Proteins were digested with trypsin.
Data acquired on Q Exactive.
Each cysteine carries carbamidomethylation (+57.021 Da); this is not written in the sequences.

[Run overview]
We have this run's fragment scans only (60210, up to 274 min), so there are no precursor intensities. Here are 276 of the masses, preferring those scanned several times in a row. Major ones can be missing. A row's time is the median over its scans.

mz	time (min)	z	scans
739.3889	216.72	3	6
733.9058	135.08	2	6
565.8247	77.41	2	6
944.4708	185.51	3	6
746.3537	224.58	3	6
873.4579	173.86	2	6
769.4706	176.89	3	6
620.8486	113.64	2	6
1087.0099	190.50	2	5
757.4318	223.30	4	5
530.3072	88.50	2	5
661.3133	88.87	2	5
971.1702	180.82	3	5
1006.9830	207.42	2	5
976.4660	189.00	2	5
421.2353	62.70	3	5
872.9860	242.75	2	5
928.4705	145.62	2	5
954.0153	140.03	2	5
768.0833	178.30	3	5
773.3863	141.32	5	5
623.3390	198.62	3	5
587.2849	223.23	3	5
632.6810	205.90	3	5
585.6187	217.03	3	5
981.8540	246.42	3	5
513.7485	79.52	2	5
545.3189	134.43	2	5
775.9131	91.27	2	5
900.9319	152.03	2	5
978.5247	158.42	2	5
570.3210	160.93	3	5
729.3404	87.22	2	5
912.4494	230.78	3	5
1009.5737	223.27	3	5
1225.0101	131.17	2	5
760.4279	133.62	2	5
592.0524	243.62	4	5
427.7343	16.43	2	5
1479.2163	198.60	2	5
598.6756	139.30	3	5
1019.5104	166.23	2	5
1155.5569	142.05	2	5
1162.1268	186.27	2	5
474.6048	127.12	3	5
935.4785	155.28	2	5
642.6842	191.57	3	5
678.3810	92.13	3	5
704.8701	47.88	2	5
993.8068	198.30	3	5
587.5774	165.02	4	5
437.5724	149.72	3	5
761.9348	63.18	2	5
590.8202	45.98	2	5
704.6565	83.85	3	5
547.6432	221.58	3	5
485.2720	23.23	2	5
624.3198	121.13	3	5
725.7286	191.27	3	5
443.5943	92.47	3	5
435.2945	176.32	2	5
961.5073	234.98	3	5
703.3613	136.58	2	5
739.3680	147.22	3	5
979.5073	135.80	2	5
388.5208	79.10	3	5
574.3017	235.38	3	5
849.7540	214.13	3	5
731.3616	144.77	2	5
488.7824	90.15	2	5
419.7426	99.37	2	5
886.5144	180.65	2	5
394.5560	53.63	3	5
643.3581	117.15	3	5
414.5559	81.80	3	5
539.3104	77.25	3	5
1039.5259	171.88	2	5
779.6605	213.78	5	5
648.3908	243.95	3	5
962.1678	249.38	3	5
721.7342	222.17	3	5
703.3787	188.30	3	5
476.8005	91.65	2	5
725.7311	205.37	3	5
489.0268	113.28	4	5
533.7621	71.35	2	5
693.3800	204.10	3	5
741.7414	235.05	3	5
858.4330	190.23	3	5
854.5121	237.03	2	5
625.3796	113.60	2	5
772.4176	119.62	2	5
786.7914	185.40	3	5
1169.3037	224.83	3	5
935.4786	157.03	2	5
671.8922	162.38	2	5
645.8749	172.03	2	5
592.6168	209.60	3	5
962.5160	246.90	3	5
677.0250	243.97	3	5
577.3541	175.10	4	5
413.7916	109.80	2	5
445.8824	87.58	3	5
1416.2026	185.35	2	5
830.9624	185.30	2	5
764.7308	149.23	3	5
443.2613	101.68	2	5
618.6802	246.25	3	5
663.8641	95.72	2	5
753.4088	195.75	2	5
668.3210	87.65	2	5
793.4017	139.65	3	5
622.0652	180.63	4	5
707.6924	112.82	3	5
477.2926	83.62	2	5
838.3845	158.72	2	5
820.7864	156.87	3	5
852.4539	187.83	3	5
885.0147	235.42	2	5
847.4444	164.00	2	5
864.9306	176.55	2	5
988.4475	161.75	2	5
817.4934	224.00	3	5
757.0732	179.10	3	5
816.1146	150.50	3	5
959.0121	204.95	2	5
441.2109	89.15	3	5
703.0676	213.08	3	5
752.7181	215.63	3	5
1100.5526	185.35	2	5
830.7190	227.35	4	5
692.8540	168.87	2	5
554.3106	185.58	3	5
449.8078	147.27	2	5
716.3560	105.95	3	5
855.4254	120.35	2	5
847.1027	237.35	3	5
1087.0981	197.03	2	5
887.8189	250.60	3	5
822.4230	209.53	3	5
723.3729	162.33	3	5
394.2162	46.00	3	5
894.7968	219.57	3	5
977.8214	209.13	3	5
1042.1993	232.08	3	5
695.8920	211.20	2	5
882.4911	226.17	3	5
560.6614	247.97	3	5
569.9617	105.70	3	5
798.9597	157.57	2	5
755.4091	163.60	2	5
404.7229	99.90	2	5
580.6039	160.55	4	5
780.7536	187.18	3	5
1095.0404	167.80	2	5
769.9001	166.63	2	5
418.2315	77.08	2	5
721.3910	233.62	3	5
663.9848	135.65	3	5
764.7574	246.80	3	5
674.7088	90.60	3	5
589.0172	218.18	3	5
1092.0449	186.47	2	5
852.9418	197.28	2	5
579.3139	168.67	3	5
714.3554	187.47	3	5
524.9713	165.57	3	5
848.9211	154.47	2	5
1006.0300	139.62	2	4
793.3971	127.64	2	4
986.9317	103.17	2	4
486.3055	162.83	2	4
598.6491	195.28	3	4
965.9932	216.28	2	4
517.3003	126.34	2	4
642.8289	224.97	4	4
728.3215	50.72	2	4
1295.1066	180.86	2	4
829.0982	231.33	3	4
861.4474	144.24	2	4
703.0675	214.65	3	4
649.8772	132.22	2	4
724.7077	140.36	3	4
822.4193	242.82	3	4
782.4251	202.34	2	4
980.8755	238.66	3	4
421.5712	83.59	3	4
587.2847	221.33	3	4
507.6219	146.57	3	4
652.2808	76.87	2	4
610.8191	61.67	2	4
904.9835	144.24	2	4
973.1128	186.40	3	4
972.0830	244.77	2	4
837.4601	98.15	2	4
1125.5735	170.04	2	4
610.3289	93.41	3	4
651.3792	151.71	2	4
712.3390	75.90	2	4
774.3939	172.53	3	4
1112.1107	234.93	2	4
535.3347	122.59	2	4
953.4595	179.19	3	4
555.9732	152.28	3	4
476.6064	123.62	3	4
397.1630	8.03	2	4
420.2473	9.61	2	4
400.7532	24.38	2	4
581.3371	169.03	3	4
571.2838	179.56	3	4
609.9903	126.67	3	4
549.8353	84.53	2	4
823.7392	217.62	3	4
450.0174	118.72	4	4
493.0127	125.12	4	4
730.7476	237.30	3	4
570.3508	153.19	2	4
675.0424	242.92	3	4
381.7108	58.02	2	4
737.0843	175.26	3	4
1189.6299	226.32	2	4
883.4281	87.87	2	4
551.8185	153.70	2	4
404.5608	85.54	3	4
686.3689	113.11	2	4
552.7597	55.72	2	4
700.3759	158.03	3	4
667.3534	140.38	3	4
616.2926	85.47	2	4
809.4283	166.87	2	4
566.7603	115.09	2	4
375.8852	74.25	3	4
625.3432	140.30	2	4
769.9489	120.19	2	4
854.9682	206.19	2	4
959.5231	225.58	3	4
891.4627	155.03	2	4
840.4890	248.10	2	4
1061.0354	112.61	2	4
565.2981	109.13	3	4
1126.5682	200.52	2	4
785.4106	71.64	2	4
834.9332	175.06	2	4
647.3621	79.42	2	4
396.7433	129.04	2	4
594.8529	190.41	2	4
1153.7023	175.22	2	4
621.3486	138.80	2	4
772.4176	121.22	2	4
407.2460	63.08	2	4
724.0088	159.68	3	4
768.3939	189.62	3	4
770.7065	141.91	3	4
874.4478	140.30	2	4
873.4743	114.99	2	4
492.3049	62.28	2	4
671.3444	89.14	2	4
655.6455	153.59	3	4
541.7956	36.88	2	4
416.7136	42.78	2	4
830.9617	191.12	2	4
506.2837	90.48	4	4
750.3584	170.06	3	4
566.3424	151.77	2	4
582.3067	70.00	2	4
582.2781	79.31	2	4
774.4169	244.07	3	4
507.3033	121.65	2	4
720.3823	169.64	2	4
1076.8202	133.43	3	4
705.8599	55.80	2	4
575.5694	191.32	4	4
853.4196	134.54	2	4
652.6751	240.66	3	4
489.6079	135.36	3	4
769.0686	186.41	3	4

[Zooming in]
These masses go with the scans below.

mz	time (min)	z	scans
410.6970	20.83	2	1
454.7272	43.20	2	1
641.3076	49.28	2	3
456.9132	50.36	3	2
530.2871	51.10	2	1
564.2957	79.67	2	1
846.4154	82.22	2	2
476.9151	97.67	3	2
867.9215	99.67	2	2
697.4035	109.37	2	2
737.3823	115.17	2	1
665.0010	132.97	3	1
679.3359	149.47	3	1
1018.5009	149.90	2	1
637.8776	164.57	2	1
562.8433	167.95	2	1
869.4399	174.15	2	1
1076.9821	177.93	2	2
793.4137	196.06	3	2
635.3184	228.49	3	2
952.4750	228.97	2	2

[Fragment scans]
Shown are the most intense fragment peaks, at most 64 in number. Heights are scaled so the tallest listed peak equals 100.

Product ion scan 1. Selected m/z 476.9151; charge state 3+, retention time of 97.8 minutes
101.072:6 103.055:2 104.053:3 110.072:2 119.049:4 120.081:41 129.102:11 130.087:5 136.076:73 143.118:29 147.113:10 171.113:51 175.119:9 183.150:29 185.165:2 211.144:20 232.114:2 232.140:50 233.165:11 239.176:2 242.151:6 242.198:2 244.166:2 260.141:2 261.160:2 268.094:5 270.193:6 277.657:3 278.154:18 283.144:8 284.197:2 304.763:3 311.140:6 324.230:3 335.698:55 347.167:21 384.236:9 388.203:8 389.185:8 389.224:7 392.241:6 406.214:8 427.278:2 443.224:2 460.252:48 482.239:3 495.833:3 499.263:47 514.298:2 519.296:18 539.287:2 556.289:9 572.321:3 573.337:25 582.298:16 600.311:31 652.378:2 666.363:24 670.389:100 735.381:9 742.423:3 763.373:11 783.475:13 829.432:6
Match: RINDTYFIQMK
Confidence: 99%
Also possible: none close
Ions assigned: 101.07 -> imm Q, 104.05 -> imm M, 120.08 -> imm F, 129.10 -> y1-H2O, 130.09 -> y1-NH3, 136.08 -> imm Y, 147.11 -> y1, 242.20 -> a2, 260.14 -> y2-H2O, 270.19 -> b2, 278.15 -> y2, 384.24 -> b3, 388.20 -> y3-H2O, 389.19 -> y3-NH3, 406.21 -> y3, 482.24 -> b4-NH3, 499.26 -> b4, 519.30 -> y4, 582.30 -> b5-H2O, 600.31 -> b5, 666.36 -> y5, 735.38 -> a6, 763.37 -> b6, 829.43 -> y6

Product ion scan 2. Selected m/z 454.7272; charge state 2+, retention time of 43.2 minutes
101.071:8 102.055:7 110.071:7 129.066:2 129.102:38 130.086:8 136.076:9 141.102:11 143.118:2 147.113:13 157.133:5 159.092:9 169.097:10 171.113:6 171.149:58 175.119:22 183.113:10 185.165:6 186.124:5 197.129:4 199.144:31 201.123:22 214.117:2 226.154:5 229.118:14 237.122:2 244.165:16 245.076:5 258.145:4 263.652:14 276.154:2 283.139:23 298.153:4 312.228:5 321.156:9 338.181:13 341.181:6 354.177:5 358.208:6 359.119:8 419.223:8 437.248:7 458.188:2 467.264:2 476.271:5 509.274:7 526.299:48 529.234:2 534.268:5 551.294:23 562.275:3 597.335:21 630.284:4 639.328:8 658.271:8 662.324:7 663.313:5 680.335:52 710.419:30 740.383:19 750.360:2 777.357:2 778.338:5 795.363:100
Match: IDENVYR
Confidence: 99%
Also possible: none close
Ions assigned: 102.06 -> imm E, 136.08 -> imm Y, 175.12 -> y1, 201.12 -> a2, 229.12 -> b2, 321.16 -> y2-NH3, 338.18 -> y2, 359.12 -> int DEN, 437.25 -> y3, 458.19 -> int DENV, 534.27 -> y4-NH3, 551.29 -> y4, 662.32 -> y5-H2O, 663.31 -> y5-NH3, 680.34 -> y5, 777.36 -> y6-H2O, 778.34 -> y6-NH3, 795.36 -> y6

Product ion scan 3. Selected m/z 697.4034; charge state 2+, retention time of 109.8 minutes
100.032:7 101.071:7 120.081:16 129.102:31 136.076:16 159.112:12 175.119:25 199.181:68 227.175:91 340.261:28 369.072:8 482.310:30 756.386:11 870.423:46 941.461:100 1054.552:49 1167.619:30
Match: LIILANNCPPLR
Confidence: 99%
Also possible: none close
Ions assigned: 175.12 -> y1, 199.18 -> a2, 227.18 -> b2, 340.26 -> b3, 482.31 -> y4, 756.39 -> y6, 870.42 -> y7, 941.46 -> y8, 1054.55 -> y9, 1167.62 -> y10

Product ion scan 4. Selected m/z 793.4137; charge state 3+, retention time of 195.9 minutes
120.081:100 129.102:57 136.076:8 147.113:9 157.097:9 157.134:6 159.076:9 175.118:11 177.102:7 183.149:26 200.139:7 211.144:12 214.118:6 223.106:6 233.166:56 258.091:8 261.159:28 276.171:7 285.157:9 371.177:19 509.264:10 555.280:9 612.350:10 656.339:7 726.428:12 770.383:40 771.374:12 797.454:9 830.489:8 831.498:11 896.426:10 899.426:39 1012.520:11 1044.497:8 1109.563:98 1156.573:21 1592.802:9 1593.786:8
Match: FLSYFKPCIIPLEGGFASGFK
Confidence: 99%
Also possible: none close
Ions assigned: 120.08 -> imm F, 129.10 -> y1-H2O, 136.08 -> imm Y, 147.11 -> y1, 159.08 -> int AS, 183.15 -> int IP-CO, 211.14 -> int IP, 233.17 -> a2, 258.09 -> int PC, 261.16 -> b2, 276.17 -> y2-H2O, 371.18 -> int PCI, 509.26 -> y5, 555.28 -> y11++, 656.34 -> y6, 770.38 -> y8, 899.43 -> y9, 1012.52 -> y10, 1109.56 -> y11, 1156.57 -> b9, 1592.80 -> y15

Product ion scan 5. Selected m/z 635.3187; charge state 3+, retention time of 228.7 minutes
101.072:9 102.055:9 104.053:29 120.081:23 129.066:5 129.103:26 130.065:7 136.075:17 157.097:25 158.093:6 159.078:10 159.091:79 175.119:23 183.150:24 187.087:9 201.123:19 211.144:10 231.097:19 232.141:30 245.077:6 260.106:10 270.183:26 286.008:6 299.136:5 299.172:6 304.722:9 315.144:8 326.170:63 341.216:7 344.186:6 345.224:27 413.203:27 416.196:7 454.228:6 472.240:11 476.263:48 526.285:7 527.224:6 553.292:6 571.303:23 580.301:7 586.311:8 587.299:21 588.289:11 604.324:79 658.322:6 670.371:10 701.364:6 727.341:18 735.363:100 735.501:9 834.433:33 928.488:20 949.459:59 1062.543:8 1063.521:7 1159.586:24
Match: GAWTELSPLDVMQMLGR
Confidence: 99%
Also possible: none close
Ions assigned: 101.07 -> a2, 102.06 -> imm E, 104.05 -> imm M, 129.07 -> b2, 158.09 -> y1-NH3, 159.09 -> imm W, 175.12 -> y1, 183.15 -> int PL-CO, 201.12 -> int LS, 211.14 -> int PL, 231.10 -> int TE, 232.14 -> y2, 260.11 -> int MQ, 315.14 -> b3, 326.17 -> int PLD, 345.22 -> y3, 413.20 -> int SPLD, 416.20 -> b4, 476.26 -> y4, 527.22 -> b5-H2O, 580.30 -> y10++, 587.30 -> y5-NH3, 604.32 -> y5, 658.32 -> b6, 727.34 -> b7-H2O, 735.36 -> y6, 834.43 -> y7, 949.46 -> y8, 1062.54 -> y9, 1159.59 -> y10

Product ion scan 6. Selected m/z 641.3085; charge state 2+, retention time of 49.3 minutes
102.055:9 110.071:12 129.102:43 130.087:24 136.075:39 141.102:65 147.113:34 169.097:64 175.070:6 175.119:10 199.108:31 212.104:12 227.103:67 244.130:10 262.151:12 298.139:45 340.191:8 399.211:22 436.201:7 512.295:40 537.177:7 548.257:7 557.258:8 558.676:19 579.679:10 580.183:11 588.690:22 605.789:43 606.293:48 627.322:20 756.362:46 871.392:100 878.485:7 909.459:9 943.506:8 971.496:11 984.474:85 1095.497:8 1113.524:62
Match: APEIDEDLHSR
Confidence: 99%
Also possible: none close
Ions assigned: 102.06 -> imm E, 110.07 -> imm H, 141.10 -> a2, 169.10 -> b2, 175.12 -> y1, 199.11 -> int PE-CO, 227.10 -> int PE, 262.15 -> y2, 298.14 -> b3, 399.21 -> y3, 436.20 -> y7++, 512.30 -> y4, 548.26 -> y9-H2O++, 557.26 -> y9++, 605.79 -> y10++, 606.29 -> y10++ isotope, 627.32 -> y5, 756.36 -> y6, 871.39 -> y7, 984.47 -> y8, 1095.50 -> y9-H2O, 1113.52 -> y9

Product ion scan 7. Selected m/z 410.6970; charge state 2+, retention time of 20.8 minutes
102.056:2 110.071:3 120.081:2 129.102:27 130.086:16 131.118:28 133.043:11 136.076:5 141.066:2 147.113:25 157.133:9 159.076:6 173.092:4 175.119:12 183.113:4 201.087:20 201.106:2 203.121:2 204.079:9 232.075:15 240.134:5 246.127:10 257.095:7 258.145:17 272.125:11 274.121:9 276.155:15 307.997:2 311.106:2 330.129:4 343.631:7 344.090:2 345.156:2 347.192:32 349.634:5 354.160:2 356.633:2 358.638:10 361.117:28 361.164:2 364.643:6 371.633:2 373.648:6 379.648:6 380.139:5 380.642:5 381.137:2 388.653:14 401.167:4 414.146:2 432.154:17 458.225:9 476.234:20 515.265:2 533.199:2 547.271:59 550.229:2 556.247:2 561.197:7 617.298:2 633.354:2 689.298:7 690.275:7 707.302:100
Match: ICAEAEK
Confidence: 99%
Also possible: none close
Ions assigned: 102.06 -> imm E, 129.10 -> y1-H2O, 130.09 -> y1-NH3, 133.04 -> imm C(cam), 147.11 -> y1, 173.09 -> int AE-CO, 201.09 -> int AE, 204.08 -> int CA-CO, 232.08 -> int CA, 246.13 -> a2, 258.15 -> y2-H2O, 272.13 -> int AEA, 274.12 -> b2, 276.16 -> y2, 330.13 -> int EAE, 345.16 -> b3, 347.19 -> y3, 361.12 -> int CAE, 401.17 -> int AEAE, 432.15 -> int CAEA, 458.23 -> y4-H2O, 476.23 -> y4, 547.27 -> y5, 689.30 -> y6-H2O, 690.28 -> y6-NH3, 707.30 -> y6

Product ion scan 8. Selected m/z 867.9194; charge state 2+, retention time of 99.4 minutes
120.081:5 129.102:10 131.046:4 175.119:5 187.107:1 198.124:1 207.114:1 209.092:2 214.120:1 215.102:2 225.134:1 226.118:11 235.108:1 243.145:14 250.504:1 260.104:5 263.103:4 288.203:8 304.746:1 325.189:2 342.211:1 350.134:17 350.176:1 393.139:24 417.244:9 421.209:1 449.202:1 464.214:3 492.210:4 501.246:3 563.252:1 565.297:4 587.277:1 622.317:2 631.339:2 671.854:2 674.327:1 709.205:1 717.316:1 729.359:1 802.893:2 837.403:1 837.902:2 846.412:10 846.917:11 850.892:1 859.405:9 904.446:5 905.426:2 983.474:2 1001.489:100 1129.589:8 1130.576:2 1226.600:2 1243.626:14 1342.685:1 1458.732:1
Match: (carb)-SFDVNKPGSEVDEIR
Confidence: 90%
Also possible: none close
Ions assigned: 120.08 -> imm F, 131.05 -> b1, 175.12 -> y1, 187.11 -> int DV-CO, 214.12 -> int VN, 215.10 -> int DV, 235.11 -> int FD-CO, 243.15 -> int NK, 260.10 -> b2-H2O, 263.10 -> int FD, 288.20 -> y2, 342.21 -> int VNK, 393.14 -> b3, 417.24 -> y3, 464.21 -> a4, 492.21 -> b4, 501.25 -> y9++, 565.30 -> y10++, 622.32 -> y11++, 631.34 -> y5, 671.85 -> y12++, 717.32 -> b6-NH3, 729.36 -> y13++, 802.89 -> y14++, 859.41 -> prec-NH3++, 904.45 -> y8, 983.47 -> y9-H2O, 1001.49 -> y9, 1129.59 -> y10, 1226.60 -> y11-NH3, 1243.63 -> y11, 1342.69 -> y12

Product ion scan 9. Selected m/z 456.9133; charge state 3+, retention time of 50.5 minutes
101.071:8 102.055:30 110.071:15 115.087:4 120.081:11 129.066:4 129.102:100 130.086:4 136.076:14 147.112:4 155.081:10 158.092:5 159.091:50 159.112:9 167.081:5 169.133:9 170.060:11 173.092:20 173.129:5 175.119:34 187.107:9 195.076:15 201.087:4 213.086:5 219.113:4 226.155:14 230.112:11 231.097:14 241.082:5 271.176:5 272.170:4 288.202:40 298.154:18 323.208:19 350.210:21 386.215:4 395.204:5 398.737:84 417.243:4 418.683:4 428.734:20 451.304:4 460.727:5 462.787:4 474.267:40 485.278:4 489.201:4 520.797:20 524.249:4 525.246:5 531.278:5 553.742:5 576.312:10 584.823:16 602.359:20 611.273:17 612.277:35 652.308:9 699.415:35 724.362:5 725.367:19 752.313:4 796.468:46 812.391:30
Match: EEWKPPKGEIR
Confidence: 99%
Also possible: none close
Ions assigned: 102.06 -> a1, 158.09 -> y1-NH3, 159.09 -> imm W, 175.12 -> y1, 226.16 -> int KP, 231.10 -> a2, 241.08 -> b2-H2O, 271.18 -> y2-NH3, 288.20 -> y2, 323.21 -> int KPP, 350.21 -> y6++, 398.74 -> y7++, 417.24 -> y3, 451.30 -> int KPPK, 462.79 -> y8++, 474.27 -> y4, 602.36 -> y5, 652.31 -> b5-H2O, 699.42 -> y6, 796.47 -> y7

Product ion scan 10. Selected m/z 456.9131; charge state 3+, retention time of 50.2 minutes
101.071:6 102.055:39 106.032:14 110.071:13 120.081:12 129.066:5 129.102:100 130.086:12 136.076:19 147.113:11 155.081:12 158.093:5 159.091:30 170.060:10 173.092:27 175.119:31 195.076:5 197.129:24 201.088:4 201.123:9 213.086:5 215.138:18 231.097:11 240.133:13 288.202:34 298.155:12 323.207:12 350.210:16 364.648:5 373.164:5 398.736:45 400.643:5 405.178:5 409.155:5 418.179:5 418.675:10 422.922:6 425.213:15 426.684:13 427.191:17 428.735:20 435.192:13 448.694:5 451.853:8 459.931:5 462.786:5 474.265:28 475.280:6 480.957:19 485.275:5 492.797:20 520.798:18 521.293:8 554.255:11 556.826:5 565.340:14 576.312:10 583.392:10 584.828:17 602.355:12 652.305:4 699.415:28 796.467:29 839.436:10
Same precursor as scan 9 and at about the same time. The peaks in common include that scan's y2, y4, y5, y6, y6++, y7, y7++ and y8++.
Match: EEWKPPKGEIR
Confidence: 99%
Also possible: none close
Ions assigned: 102.06 -> a1, 158.09 -> y1-NH3, 159.09 -> imm W, 175.12 -> y1, 231.10 -> a2, 288.20 -> y2, 323.21 -> int KPP, 350.21 -> y6++, 398.74 -> y7++, 462.79 -> y8++, 474.27 -> y4, 602.36 -> y5, 652.31 -> b5-H2O, 699.42 -> y6, 796.47 -> y7

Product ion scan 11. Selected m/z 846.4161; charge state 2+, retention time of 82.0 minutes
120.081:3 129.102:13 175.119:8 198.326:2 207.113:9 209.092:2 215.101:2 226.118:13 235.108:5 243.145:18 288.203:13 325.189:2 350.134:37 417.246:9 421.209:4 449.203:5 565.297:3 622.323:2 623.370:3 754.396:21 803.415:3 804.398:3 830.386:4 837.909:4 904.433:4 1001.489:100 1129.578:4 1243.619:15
Compared with scan 8, the neutral mass is about 43.01 Da lighter. The peaks in common include that scan's y2, y3, y8, y9, y10, y10++, y11 and y11++. Moved by the same mass: that scan's b3 to 350.13, b4 to 449.20.
Match: SFDVNKPGSEVDEIR
Confidence: 99%
Also possible: none close
Ions assigned: 120.08 -> imm F, 175.12 -> y1, 207.11 -> a2, 215.10 -> int DV, 235.11 -> b2, 243.15 -> int NK, 288.20 -> y2, 350.13 -> b3, 417.25 -> y3, 421.21 -> a4, 449.20 -> b4, 565.30 -> y10++, 622.32 -> y11++, 830.39 -> y7-NH3, 837.91 -> prec-NH3++, 904.43 -> y8, 1001.49 -> y9, 1129.58 -> y10, 1243.62 -> y11

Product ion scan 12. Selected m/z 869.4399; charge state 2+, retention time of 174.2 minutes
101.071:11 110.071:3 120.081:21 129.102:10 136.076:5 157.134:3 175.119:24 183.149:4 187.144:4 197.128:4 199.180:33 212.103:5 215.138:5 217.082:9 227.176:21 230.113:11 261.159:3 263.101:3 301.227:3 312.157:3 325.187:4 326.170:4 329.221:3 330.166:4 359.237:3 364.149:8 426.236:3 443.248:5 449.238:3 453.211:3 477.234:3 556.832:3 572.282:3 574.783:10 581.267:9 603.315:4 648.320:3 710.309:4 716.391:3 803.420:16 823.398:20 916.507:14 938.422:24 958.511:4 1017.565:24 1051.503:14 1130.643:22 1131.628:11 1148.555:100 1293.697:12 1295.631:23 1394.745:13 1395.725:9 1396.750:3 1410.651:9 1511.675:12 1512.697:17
Match: LLTDFPIDLEQYDR
Confidence: 99%
Also possible: none close
Ions assigned: 101.07 -> imm Q, 120.08 -> imm F, 136.08 -> imm Y, 175.12 -> y1, 187.14 -> int LT-CO, 197.13 -> int LT-H2O, 199.18 -> a2, 215.14 -> int LT, 217.08 -> int TD, 227.18 -> b2, 263.10 -> int DF, 312.16 -> int LTD-H2O, 326.17 -> int PID, 330.17 -> int LTD, 364.15 -> int TDF, 443.25 -> b4, 453.21 -> y3, 477.23 -> int LTDF, 574.78 -> y9++, 581.27 -> y4, 648.32 -> y10++, 710.31 -> y5, 823.40 -> y6, 938.42 -> y7, 1051.50 -> y8, 1148.56 -> y9, 1295.63 -> y10, 1410.65 -> y11

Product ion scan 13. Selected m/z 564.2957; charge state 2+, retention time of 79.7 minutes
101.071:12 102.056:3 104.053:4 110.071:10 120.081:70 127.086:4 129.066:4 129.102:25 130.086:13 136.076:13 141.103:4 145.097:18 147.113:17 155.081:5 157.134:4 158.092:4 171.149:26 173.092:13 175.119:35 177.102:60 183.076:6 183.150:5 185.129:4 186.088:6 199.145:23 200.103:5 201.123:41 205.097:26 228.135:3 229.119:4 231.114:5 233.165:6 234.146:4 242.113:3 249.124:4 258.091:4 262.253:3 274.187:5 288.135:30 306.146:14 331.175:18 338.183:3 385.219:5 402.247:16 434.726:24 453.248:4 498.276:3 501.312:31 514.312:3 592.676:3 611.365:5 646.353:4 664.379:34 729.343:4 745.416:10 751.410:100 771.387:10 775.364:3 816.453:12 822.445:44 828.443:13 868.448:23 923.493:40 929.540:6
Match: GFTASYVQVR
Confidence: 99%
Also possible: none close
Ions assigned: 101.07 -> imm Q, 120.08 -> imm F, 136.08 -> imm Y, 145.10 -> int TA-CO, 155.08 -> int TA-H2O, 158.09 -> y1-NH3, 173.09 -> int TA, 175.12 -> y1, 177.10 -> a2, 205.10 -> b2, 228.14 -> int VQ, 231.11 -> int FT-H2O, 249.12 -> int FT, 274.19 -> y2, 288.14 -> b3-H2O, 306.15 -> b3, 385.22 -> y3-NH3, 402.25 -> y3, 453.25 -> y8-H2O++, 501.31 -> y4, 664.38 -> y5, 751.41 -> y6, 822.45 -> y7, 923.49 -> y8

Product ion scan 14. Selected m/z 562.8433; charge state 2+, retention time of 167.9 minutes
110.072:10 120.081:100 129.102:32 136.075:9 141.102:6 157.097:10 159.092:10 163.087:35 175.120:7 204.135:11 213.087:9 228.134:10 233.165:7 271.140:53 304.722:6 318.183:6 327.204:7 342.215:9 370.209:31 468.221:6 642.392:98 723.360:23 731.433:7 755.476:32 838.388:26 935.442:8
Match: (carb)-LNVIPVLASR
Confidence: 85%
Also possible: other (15%)
Ions assigned: 129.10 -> a1, 157.10 -> b1, 175.12 -> y1, 271.14 -> b2, 327.20 -> int NVI, 342.22 -> a3, 370.21 -> b3, 642.39 -> y6, 755.48 -> y7

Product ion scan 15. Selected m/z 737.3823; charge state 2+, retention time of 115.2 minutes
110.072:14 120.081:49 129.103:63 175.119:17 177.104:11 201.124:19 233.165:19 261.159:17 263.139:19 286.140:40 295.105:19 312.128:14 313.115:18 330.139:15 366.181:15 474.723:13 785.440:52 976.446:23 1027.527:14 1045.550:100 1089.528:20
Match: unknown

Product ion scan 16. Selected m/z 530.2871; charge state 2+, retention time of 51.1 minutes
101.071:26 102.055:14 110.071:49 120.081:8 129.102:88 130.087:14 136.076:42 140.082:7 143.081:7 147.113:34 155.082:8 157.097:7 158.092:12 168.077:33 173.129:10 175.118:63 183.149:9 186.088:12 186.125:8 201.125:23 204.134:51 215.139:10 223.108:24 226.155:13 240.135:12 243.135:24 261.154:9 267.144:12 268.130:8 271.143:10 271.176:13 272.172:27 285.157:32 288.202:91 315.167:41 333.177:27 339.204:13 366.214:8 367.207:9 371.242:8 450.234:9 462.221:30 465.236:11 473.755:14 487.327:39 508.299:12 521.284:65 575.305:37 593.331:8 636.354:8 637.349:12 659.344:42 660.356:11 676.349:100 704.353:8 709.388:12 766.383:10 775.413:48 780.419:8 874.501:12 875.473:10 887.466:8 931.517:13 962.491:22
Match: QGVVTLEEGK
Confidence: 99%
Also possible: none close
Ions assigned: 101.07 -> a1, 102.06 -> imm E, 129.10 -> y1-H2O, 130.09 -> y1-NH3, 147.11 -> y1, 157.10 -> int GV, 158.09 -> a2, 168.08 -> b2-H2O, 173.13 -> int VT-CO, 186.09 -> b2, 186.13 -> y2-H2O, 201.13 -> int VT, 204.13 -> y2, 215.14 -> int TL, 243.14 -> int LE, 267.14 -> b3-H2O, 268.13 -> b3-NH3, 285.16 -> b3, 315.17 -> y3-H2O, 333.18 -> y3, 366.21 -> b4-H2O, 462.22 -> y4, 521.28 -> prec-H2O++, 575.31 -> y5, 676.35 -> y6, 709.39 -> b7-H2O, 775.41 -> y7, 874.50 -> y8, 931.52 -> y9

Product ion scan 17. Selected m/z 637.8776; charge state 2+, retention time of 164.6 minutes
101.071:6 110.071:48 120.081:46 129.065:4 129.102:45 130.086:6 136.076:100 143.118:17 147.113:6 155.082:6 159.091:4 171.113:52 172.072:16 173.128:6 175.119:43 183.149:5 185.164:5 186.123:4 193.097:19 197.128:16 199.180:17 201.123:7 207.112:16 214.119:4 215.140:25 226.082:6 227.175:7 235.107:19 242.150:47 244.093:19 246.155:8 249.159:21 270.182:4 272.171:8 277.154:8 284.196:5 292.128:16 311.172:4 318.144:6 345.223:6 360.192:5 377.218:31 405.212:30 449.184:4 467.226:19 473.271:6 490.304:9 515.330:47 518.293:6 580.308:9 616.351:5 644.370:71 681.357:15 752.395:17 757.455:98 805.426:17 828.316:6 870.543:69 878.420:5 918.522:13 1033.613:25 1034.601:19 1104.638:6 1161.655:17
Match: LGAYLLEGLVAR
Confidence: 99%
Also possible: none close
Ions assigned: 101.07 -> int GA-CO, 129.07 -> int GA, 136.08 -> imm Y, 143.12 -> a2, 171.11 -> b2, 175.12 -> y1, 199.18 -> int LL-CO, 207.11 -> int AY-CO, 227.18 -> int LL, 235.11 -> int AY, 242.15 -> b3, 246.16 -> y2, 249.16 -> int YL-CO, 270.18 -> int GLV, 277.15 -> int YL, 284.20 -> int LVA, 292.13 -> int GAY, 345.22 -> y3, 377.22 -> a4, 405.21 -> b4, 490.30 -> a5, 515.33 -> y5, 518.29 -> b5, 644.37 -> y6, 757.46 -> y7, 870.54 -> y8, 1104.64 -> y10, 1161.66 -> y11

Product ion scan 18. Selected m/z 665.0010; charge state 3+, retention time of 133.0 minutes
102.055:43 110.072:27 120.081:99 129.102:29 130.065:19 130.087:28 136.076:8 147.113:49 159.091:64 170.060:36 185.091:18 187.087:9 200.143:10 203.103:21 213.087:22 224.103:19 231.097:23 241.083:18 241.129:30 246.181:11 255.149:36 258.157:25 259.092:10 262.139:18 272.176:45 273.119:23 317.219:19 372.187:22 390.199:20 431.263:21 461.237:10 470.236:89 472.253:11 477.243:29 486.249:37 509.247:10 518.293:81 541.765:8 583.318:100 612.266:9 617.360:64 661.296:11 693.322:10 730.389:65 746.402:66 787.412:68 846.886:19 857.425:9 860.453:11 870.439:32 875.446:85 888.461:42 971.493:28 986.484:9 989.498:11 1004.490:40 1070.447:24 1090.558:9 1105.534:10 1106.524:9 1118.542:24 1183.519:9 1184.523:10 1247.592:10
Match: TRPDIFGTTEEEVSNAVK
Confidence: 99%
Also possible: none close
Ions assigned: 102.06 -> imm E, 120.08 -> imm F, 129.10 -> y1-H2O, 130.09 -> y1-NH3, 147.11 -> y1, 185.09 -> int PD-CO, 203.10 -> int TT, 213.09 -> int PD, 231.10 -> int TE, 241.08 -> int EE-H2O, 241.13 -> b2-NH3, 246.18 -> y2, 258.16 -> b2, 259.09 -> int EE, 273.12 -> int SNA, 317.22 -> y3, 372.19 -> int VSNA, 431.26 -> y4, 470.24 -> b4, 486.25 -> b9-H2O++, 518.29 -> y5, 583.32 -> b5, 617.36 -> y6, 730.39 -> b6, 746.40 -> y7, 787.41 -> b7, 857.43 -> y8-H2O, 870.44 -> b8-H2O, 875.45 -> y8, 888.46 -> b8, 971.49 -> b9-H2O, 986.48 -> y9-H2O, 989.50 -> b9, 1004.49 -> y9, 1090.56 -> a10, 1105.53 -> y10, 1118.54 -> b10, 1247.59 -> b11

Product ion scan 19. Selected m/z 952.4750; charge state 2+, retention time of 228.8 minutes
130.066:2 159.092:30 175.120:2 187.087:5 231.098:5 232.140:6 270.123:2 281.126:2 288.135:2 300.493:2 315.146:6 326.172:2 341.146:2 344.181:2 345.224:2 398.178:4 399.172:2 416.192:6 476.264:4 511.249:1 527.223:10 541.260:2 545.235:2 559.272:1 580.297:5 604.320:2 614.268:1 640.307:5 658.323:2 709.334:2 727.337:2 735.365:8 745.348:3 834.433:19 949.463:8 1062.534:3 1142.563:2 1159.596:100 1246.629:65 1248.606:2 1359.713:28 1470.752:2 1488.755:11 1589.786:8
The same neutral mass as scan 5, in a different charge state and at about the same time. Shared peaks include scan 5's y4, y5, y6, y7, y8, y9, y10 and y10++.
Match: GAWTELSPLDVMQMLGR
Confidence: 99%
Also possible: none close
Ions assigned: 159.09 -> imm W, 175.12 -> y1, 231.10 -> int TE, 232.14 -> y2, 270.12 -> int WT-H2O, 288.14 -> int WT, 315.15 -> b3, 326.17 -> int PLD, 344.18 -> int TEL, 345.22 -> y3, 398.18 -> b4-H2O, 416.19 -> b4, 476.26 -> y4, 527.22 -> b5-H2O, 545.24 -> b5, 580.30 -> y10++, 604.32 -> y5, 640.31 -> b6-H2O, 658.32 -> b6, 727.34 -> b7-H2O, 735.37 -> y6, 745.35 -> b7, 834.43 -> y7, 949.46 -> y8, 1062.53 -> y9, 1142.56 -> y10-NH3, 1159.60 -> y10, 1246.63 -> y11, 1359.71 -> y12, 1470.75 -> y13-H2O, 1488.76 -> y13, 1589.79 -> y14

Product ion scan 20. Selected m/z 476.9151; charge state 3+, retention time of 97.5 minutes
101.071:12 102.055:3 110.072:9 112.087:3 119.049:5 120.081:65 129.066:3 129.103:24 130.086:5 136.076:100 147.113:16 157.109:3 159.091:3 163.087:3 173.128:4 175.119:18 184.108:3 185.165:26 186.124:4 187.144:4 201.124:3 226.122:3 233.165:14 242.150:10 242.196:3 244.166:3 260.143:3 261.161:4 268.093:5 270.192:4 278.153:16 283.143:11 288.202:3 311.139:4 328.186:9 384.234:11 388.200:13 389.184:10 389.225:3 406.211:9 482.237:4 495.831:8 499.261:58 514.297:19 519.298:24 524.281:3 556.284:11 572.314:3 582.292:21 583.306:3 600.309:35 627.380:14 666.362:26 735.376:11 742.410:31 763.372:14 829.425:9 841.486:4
The same precursor as scan 1 and at about the same time. The peaks in common include that scan's b5, b6, y1, y2, y3, y4, y5 and y6.
Match: RINDTYFIQMK
Confidence: 99%
Also possible: none close
Ions assigned: 101.07 -> imm Q, 112.09 -> imm R-NH3, 120.08 -> imm F, 129.10 -> y1-H2O, 130.09 -> y1-NH3, 136.08 -> imm Y, 147.11 -> y1, 184.11 -> b3-NH3++, 233.17 -> int FI-CO, 242.15 -> int IQ, 242.20 -> a2, 260.14 -> y2-H2O, 261.16 -> int FI, 270.19 -> b2, 278.15 -> y2, 283.14 -> int YF-CO, 311.14 -> int YF, 384.23 -> b3, 388.20 -> y3-H2O, 389.18 -> y3-NH3, 406.21 -> y3, 482.24 -> b4-NH3, 499.26 -> b4, 519.30 -> y4, 572.31 -> a5, 582.29 -> b5-H2O, 600.31 -> b5, 666.36 -> y5, 735.38 -> a6, 763.37 -> b6, 829.43 -> y6

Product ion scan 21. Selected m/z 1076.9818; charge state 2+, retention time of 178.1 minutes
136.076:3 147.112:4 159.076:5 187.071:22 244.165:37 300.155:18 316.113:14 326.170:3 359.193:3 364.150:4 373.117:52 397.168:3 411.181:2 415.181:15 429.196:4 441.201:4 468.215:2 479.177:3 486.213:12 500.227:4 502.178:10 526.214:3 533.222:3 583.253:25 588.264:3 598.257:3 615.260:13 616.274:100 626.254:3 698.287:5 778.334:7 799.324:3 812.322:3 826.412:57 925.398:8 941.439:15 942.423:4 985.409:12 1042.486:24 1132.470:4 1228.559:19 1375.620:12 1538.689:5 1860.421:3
Match: DALDAEYFWTDPLPCDPK
Confidence: 99%
Also possible: none close
Ions assigned: 136.08 -> imm Y, 147.11 -> y1, 159.08 -> a2, 187.07 -> b2, 244.17 -> y2, 300.16 -> b3, 316.11 -> int DAE, 326.17 -> int DPL, 359.19 -> y3, 364.15 -> int AEY, 373.12 -> int PCD, 397.17 -> b4-H2O, 415.18 -> b4, 429.20 -> int LDAE, 479.18 -> int DAEY, 486.21 -> b5, 583.25 -> int PLPCD, 598.26 -> y5-H2O, 615.26 -> b6, 616.27 -> y5, 826.41 -> y7, 925.40 -> b8, 941.44 -> y8, 1042.49 -> y9, 1228.56 -> y10, 1375.62 -> y11, 1538.69 -> y12

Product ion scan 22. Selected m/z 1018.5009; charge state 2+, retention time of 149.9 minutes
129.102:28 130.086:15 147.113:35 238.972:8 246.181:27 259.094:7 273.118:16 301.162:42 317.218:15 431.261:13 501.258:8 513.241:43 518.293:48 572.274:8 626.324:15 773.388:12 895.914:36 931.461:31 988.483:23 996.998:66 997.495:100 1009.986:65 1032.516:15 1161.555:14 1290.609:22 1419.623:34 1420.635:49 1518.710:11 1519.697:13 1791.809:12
Relative to scan 18, the neutral mass is about 43.01 Da heavier. Shared peaks include scan 18's y1, y2, y3, y4 and y5. Shifted by that mass: that scan's b2 to 301.16, b4 to 513.24, b5 to 626.32, b6 to 773.39, b8 to 931.46.
Match: (carb)-TRPDIFGTTEEEVSNAVK
Confidence: 80%
Also possible: other (20%)
Ions assigned: 129.10 -> y1-H2O, 130.09 -> y1-NH3, 147.11 -> y1, 246.18 -> y2, 259.09 -> int EE, 273.12 -> int SNA, 301.16 -> b2, 317.22 -> y3, 431.26 -> y4, 513.24 -> b4, 518.29 -> y5, 572.27 -> b10-H2O++, 626.32 -> b5, 773.39 -> b6, 895.91 -> b16++, 931.46 -> b8, 1009.99 -> prec-NH3++, 1032.52 -> b9, 1161.56 -> b10, 1518.71 -> b13

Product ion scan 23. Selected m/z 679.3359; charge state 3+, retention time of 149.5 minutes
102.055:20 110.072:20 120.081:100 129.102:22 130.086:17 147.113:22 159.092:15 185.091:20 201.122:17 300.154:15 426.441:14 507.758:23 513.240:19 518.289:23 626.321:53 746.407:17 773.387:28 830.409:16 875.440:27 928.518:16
Match: (carb)-TRPDIFGTTEEEVSNAVK
Confidence: 40%
Also possible: other (60%)
Ions assigned: 102.06 -> imm E, 120.08 -> imm F, 129.10 -> y1-H2O, 130.09 -> y1-NH3, 147.11 -> y1, 513.24 -> b4, 518.29 -> y5, 626.32 -> b5, 773.39 -> b6, 830.41 -> b7, 875.44 -> y8

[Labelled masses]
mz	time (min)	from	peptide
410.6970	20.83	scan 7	ICAEAEK
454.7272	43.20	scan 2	IDENVYR
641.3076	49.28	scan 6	APEIDEDLHSR
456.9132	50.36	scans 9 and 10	EEWKPPKGEIR
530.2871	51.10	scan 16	QGVVTLEEGK
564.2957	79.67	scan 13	GFTASYVQVR
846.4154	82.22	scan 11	SFDVNKPGSEVDEIR
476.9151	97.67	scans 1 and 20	RINDTYFIQMK
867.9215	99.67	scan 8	(carb)-SFDVNKPGSEVDEIR
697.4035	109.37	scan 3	LIILANNCPPLR
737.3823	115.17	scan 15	unlabelled
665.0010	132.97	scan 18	TRPDIFGTTEEEVSNAVK
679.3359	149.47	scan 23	(carb)-TRPDIFGTTEEEVSNAVK (only a guess)
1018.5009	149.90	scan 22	(carb)-TRPDIFGTTEEEVSNAVK (uncertain)
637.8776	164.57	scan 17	LGAYLLEGLVAR
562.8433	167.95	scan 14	(carb)-LNVIPVLASR
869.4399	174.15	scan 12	LLTDFPIDLEQYDR
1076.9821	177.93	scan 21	DALDAEYFWTDPLPCDPK
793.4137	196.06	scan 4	FLSYFKPCIIPLEGGFASGFK
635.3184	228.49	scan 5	GAWTELSPLDVMQMLGR
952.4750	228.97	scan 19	GAWTELSPLDVMQMLGR